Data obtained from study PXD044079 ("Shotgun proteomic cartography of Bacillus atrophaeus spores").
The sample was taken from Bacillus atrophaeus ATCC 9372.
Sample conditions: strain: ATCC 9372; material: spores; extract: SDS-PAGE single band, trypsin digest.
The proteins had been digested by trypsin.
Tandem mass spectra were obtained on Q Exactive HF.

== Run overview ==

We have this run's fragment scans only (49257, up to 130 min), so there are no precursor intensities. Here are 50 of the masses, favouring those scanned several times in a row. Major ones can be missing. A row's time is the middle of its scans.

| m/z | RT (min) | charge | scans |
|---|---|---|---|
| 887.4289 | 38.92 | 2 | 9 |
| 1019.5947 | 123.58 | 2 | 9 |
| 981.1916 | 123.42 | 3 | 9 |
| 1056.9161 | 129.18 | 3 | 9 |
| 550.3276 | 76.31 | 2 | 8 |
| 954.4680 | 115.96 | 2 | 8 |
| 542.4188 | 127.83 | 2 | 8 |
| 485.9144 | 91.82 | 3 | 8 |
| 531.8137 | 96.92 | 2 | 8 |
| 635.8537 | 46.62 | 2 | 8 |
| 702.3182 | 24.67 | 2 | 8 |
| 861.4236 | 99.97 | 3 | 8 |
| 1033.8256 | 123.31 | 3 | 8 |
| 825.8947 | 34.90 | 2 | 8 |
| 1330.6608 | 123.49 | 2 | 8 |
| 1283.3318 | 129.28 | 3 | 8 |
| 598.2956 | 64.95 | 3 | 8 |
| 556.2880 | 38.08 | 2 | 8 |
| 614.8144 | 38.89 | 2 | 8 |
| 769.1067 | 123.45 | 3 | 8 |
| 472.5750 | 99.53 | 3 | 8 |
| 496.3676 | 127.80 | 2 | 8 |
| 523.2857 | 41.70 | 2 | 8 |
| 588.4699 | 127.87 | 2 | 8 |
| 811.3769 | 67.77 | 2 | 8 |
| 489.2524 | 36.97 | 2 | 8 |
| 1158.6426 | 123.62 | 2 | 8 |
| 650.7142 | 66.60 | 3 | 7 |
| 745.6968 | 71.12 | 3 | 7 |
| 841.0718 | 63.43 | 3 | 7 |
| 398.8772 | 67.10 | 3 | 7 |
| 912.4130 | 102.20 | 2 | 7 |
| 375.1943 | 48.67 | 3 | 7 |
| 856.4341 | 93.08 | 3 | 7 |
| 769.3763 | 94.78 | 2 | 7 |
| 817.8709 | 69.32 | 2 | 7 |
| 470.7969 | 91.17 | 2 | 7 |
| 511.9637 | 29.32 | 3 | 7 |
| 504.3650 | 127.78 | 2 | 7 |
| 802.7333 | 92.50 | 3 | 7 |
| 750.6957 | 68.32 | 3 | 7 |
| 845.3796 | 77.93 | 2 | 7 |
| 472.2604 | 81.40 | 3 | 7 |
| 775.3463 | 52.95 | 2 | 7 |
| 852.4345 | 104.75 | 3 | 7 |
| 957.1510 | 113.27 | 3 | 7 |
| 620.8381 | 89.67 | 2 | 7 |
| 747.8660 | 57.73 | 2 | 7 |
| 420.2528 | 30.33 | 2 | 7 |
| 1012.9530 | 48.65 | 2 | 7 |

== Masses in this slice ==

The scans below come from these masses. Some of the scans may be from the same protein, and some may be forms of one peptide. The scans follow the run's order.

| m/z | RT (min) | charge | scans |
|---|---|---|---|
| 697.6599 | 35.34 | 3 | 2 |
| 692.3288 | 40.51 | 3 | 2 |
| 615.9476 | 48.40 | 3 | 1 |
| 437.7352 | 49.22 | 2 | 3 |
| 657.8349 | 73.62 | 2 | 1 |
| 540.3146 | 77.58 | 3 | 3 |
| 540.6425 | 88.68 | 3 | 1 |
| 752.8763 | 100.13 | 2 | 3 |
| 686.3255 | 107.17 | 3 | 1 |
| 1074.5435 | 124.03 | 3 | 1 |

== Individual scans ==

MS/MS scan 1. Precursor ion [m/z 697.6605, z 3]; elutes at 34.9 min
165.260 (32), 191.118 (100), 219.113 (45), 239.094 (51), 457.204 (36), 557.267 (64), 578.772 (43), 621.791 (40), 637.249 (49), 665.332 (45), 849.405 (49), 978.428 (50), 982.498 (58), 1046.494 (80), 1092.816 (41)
Match: TKEM[Oxidation]LEHEVEASQTEGTR
Confidence: 60%
Protein: 6-phospho-beta-glucosidase (BATR1942_17235, A0ABM5M2X5), if the peptide is right
Annotation:
  557.27 b9^2+
  621.79 b10^2+
  849.41 y8

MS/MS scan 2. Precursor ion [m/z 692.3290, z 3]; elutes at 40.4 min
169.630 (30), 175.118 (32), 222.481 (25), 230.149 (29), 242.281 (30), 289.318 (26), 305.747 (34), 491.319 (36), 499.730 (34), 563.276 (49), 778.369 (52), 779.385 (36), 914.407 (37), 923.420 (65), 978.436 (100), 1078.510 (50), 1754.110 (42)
Match: TKEMLEHEVEASQTEGTR
Confidence: 90%
Protein: 6-phospho-beta-glucosidase (BATR1942_17235, A0ABM5M2X5)
Annotation:
  175.12 y1
  230.15 b2
  499.73 b8^2+
  563.28 y5
  778.37 y7
  914.41 y16-18^2+
  923.42 y16^2+
  978.44 y9

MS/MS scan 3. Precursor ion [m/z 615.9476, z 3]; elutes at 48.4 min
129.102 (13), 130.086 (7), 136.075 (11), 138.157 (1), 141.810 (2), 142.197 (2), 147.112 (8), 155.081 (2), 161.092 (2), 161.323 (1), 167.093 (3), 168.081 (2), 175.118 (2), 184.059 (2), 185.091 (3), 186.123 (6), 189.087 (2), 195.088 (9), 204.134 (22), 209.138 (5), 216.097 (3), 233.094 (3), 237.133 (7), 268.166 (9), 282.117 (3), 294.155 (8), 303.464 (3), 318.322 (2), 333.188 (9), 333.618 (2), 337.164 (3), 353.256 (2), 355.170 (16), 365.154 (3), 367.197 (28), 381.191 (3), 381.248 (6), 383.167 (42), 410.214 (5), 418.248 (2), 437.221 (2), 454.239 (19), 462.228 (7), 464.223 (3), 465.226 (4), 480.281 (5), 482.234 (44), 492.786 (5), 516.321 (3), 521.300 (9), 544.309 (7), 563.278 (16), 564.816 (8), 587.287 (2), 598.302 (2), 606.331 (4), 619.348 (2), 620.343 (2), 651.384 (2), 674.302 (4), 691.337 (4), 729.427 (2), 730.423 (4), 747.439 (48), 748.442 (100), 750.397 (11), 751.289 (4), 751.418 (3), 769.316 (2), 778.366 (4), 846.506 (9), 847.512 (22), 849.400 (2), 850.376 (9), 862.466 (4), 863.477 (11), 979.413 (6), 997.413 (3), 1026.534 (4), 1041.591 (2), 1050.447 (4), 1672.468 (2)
Compared with scan 2, the neutral mass is about 229.14 Da lighter. Shared peaks include scan 2's y1, y5 and y7.
Match: EMLEHEVEASQTEGTR
Confidence: 90%
Protein: 6-phospho-beta-glucosidase (BATR1942_17235, A0ABM5M2X5)
Annotation:
  175.12 y1
  233.09 a2
  333.19 y3
  337.16 y6-18^2+
  462.23 y4
  563.28 y5
  674.30 y6-17
  691.34 y6
  769.32 b6
  778.37 y7
  849.40 y8
  850.38 b7-18
  979.41 b8-18
  997.41 b8
  1050.45 b9-18
Probable co-eluting peptide: TSGHVPGIIYGK [z=2] - y1 147.11, b2 189.09, y2 204.13, y3 367.20, b4 383.17, y4 480.28, b5 482.23, y7 747.44, y8 846.51

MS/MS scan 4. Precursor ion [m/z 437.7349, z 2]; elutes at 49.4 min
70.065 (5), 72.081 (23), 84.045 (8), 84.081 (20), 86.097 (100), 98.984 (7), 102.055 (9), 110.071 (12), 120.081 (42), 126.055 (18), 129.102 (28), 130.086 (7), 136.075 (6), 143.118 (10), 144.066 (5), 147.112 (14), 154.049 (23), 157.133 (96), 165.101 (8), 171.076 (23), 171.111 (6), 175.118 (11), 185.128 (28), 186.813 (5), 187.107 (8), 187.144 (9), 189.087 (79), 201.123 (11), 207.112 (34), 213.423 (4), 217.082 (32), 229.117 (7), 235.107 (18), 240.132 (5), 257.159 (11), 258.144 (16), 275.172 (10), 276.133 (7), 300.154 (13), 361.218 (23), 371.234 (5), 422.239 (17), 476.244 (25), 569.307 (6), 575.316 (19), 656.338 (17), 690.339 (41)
Match: ALDVDVSR
Confidence: 99%
Protein: 6-phospho-beta-glucosidase (BATR1942_17235, A0ABM5M2X5)
Annotation:
  72.08 immonium V
  86.10 immonium L/I
  157.13 a2
  175.12 y1
  185.13 b2
  187.11 internal-VS
  201.12 internal-LD-28
  229.12 internal-LD
  300.15 b3
  361.22 y3
  476.24 y4
  575.32 y5
  690.34 y6

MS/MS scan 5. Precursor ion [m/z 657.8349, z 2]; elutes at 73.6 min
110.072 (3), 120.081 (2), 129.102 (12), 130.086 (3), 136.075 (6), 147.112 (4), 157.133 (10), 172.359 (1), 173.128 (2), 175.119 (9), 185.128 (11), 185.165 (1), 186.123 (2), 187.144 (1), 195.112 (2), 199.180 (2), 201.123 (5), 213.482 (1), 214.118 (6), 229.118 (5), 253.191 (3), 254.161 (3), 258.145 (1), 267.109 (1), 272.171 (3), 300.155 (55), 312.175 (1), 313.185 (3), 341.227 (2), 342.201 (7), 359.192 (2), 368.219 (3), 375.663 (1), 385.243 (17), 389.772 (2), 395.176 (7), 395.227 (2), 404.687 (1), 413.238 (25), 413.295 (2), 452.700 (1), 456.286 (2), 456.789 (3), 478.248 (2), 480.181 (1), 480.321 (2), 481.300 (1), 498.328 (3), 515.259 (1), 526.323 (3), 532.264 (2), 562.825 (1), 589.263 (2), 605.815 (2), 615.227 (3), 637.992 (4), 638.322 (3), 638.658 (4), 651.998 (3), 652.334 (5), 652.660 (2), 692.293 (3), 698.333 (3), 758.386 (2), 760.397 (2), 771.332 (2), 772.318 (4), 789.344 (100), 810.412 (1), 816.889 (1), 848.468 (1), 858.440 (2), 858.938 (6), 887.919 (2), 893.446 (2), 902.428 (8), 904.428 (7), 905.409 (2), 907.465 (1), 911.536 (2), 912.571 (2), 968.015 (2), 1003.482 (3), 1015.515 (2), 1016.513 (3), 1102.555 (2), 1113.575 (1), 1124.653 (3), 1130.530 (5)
Match: ALDLIPC[Carbamidomethyl]GYHR
Confidence: 99%
Protein: 6-phospho-beta-glucosidase (BATR1942_17235, A0ABM5M2X5)
Annotation:
  110.07 immonium H
  136.08 immonium Y
  157.13 a2
  175.12 y1
  185.13 b2
  201.12 internal-LD-28
  229.12 internal-LD
  300.16 b3
  312.18 y2
  342.20 internal-LDL
  385.24 a4
  395.18 y6^2+
  395.23 b4-18
  413.24 b4
  498.33 a5
  526.32 b5
  532.26 y4
  692.29 y5
  772.32 y6-17
  789.34 y6
  902.43 y7
  1003.48 b9
  1015.52 y8
  1130.53 y9

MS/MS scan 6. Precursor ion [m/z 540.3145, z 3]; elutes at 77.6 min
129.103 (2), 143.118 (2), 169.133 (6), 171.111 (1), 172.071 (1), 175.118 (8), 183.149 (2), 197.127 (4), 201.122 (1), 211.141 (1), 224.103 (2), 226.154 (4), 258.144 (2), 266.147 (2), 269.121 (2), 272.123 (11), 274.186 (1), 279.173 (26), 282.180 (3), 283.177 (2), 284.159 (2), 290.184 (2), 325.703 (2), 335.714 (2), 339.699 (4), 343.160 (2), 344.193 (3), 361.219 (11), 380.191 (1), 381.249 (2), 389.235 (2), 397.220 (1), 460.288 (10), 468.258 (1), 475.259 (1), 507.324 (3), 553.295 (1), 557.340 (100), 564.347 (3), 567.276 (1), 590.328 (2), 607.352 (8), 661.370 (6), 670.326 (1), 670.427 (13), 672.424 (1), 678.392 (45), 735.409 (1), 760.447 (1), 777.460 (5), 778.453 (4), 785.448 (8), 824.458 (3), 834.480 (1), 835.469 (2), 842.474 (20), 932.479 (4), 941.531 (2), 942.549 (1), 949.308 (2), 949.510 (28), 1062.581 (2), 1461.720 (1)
Match: NGPKPIAVGDLPVSVR
Confidence: 99%
Protein: 6-phospho-beta-glucosidase (BATR1942_17235, A0ABM5M2X5)
Annotation:
  143.12 internal-AV-28
  169.13 internal-PV-28
  171.11 internal-AV
  172.07 b2
  175.12 y1
  197.13 internal-PV
  226.15 internal-PK
  266.15 internal-PVS-18
  269.12 b3
  272.12 internal-VGD
  274.19 y2
  279.17 y5^2+
  282.18 internal-PIA
  283.18 internal-GPK
  284.16 internal-PVS
  335.71 y6^2+
  339.70 b7^2+
  343.16 internal-AVGD
  344.19 y3-17
  361.22 y3
  380.19 b4-17
  381.25 internal-PIAV
  389.24 b8^2+
  397.22 b4
  460.29 y4
  475.26 b10^2+
  507.32 internal-PKPIA
  553.30 internal-PIAVGD
  557.34 y5
  590.33 b6-17
  607.35 b6
  661.37 b7-17
  670.43 y6
  678.39 b7
  777.46 b8
  785.45 y7
  824.46 y8-18
  834.48 b9
  842.47 y8
  932.48 b10-17
  941.53 y9
  949.51 b10
  1062.58 b11

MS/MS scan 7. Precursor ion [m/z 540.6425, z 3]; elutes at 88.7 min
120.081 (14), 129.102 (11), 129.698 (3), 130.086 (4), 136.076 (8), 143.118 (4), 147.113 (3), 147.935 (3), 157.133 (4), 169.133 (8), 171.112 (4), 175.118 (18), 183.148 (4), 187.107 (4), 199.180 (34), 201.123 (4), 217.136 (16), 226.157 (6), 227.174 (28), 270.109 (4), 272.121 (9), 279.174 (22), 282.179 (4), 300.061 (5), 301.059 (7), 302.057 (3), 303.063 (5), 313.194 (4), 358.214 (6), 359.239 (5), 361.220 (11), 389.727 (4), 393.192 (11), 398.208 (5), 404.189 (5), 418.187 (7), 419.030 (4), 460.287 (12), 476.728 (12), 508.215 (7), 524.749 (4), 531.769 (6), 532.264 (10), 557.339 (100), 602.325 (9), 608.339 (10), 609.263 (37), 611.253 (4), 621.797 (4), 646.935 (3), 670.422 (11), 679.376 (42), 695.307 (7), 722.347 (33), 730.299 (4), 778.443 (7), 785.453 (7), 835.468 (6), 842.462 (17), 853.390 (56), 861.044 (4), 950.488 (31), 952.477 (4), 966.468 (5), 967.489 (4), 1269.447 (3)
Compared with scan 6, the neutral mass is about 0.98 Da heavier. Recurring here: scan 6's y1, y3, y4, y5, y5^2+, y6, y7 and y8. Shifted by that mass: that scan's b3 to 270.11, b4 to 398.21, b6 to 608.34, b7 to 679.38, b8 to 778.44.
Match: N[Deamidated]GPKPIAVGDLPVSVR
Confidence: 98%
Protein: 6-phospho-beta-glucosidase (BATR1942_17235, A0ABM5M2X5)
Annotation:
  143.12 internal-AV-28
  171.11 internal-AV
  175.12 y1
  187.11 internal-VS
  226.16 internal-PK
  270.11 b3
  272.12 internal-VGD
  279.17 y5^2+
  282.18 internal-PIA
  361.22 y3
  389.73 b8^2+
  398.21 b4
  460.29 y4
  557.34 y5
  608.34 b6
  670.42 y6
  679.38 b7
  778.44 b8
  785.45 y7
  835.47 b9
  842.46 y8
  950.49 b10

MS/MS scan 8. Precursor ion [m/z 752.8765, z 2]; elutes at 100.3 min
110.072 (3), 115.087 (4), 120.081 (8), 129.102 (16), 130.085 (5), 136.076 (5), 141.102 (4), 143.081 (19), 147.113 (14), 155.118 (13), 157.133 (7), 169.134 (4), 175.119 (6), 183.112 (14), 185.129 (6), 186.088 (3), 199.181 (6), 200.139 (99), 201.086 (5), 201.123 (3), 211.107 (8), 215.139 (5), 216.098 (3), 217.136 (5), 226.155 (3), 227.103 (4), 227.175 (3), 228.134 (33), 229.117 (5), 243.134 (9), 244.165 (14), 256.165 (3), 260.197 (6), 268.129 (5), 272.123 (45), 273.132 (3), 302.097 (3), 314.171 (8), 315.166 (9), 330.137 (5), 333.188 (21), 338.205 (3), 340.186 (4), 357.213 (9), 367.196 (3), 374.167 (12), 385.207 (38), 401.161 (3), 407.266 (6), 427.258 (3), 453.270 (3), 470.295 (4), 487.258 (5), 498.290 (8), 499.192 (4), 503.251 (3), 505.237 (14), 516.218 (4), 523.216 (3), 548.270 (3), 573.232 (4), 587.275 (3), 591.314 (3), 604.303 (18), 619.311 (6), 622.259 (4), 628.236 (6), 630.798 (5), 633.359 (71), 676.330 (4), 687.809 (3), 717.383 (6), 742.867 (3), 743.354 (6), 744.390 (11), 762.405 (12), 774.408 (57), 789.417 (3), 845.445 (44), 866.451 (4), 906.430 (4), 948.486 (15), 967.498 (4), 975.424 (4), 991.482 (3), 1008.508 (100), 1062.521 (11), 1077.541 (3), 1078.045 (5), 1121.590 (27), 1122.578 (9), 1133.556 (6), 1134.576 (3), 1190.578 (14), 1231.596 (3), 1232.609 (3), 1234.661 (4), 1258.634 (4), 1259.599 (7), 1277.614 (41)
Match: NISGANWEPEFIK
Confidence: 99%
Protein: 6-phospho-beta-glucosidase (BATR1942_17235, A0ABM5M2X5)
Annotation:
  120.08 immonium F
  129.10 y1-18
  130.09 y1-17
  147.11 y1
  200.14 a2
  211.11 b2-17
  216.10 internal-SGA
  228.13 b2
  260.20 y2
  315.17 b3
  330.14 internal-SGAN
  374.17 internal-PEF
  407.27 y3
  487.26 internal-PEFI
  587.28 y10-17^2+
  630.80 y11-17^2+
  633.36 y5
  743.35 b7
  744.39 y6-18
  762.41 y6
  948.49 y7
  1062.52 y8
  1133.56 y9
  1190.58 y10
  1259.60 y11-18
  1277.61 y11

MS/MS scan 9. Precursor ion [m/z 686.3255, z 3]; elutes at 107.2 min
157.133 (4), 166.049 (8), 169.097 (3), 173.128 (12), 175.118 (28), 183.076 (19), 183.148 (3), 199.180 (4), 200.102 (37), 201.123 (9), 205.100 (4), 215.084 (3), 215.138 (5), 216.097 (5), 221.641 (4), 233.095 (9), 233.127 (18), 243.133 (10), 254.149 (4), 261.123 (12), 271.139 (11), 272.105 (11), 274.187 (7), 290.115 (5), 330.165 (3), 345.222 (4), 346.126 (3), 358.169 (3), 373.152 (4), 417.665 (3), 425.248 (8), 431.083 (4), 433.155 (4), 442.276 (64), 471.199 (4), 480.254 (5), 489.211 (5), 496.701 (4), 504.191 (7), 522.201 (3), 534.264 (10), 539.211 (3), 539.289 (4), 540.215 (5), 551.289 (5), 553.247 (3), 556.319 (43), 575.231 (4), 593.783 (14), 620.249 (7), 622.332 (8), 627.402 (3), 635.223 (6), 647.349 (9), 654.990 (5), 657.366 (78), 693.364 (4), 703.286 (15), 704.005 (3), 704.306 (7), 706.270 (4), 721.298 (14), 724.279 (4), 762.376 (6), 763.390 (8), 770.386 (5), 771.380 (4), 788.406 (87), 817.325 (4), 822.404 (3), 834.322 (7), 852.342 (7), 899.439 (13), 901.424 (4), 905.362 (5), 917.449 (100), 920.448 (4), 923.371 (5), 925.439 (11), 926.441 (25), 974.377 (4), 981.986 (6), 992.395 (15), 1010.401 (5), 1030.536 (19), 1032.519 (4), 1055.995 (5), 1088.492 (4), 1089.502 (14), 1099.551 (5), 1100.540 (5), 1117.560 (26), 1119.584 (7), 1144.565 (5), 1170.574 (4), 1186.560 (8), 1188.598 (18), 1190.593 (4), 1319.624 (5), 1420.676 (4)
Match: none found

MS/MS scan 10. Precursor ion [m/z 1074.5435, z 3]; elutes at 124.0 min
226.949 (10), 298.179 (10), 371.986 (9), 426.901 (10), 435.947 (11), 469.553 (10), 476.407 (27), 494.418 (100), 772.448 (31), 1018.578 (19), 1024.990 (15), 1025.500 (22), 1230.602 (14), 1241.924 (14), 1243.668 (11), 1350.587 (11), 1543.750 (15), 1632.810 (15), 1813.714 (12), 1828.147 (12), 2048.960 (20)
Match: unknown

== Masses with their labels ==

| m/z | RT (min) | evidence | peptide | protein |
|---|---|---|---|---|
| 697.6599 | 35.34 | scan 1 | TKEM[Oxidation]LEHEVEASQTEGTR (uncertain) | 6-phospho-beta-glucosidase (A0ABM5M2X5), if the peptide is right |
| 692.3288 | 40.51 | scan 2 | TKEMLEHEVEASQTEGTR | 6-phospho-beta-glucosidase (A0ABM5M2X5) |
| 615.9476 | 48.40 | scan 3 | EMLEHEVEASQTEGTR | 6-phospho-beta-glucosidase (A0ABM5M2X5) |
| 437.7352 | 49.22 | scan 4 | ALDVDVSR | 6-phospho-beta-glucosidase (A0ABM5M2X5) |
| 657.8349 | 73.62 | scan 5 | ALDLIPC[Carbamidomethyl]GYHR | 6-phospho-beta-glucosidase (A0ABM5M2X5) |
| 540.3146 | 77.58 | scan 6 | NGPKPIAVGDLPVSVR | 6-phospho-beta-glucosidase (A0ABM5M2X5) |
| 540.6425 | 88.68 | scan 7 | N[Deamidated]GPKPIAVGDLPVSVR | 6-phospho-beta-glucosidase (A0ABM5M2X5) |
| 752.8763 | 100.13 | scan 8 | NISGANWEPEFIK | 6-phospho-beta-glucosidase (A0ABM5M2X5) |
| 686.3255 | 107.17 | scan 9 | not assigned | - |
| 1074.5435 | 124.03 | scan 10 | not assigned | - |

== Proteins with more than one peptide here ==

- Scans 2, 3, 4, 5, 6, 7 and 8: 6 peptides of 6-phospho-beta-glucosidase (BATR1942_17235, A0ABM5M2X5). These scans cover residues 185-192, 235-258, 263-280 and 362-377 of its 442 residues. Scan 1 may belong here too.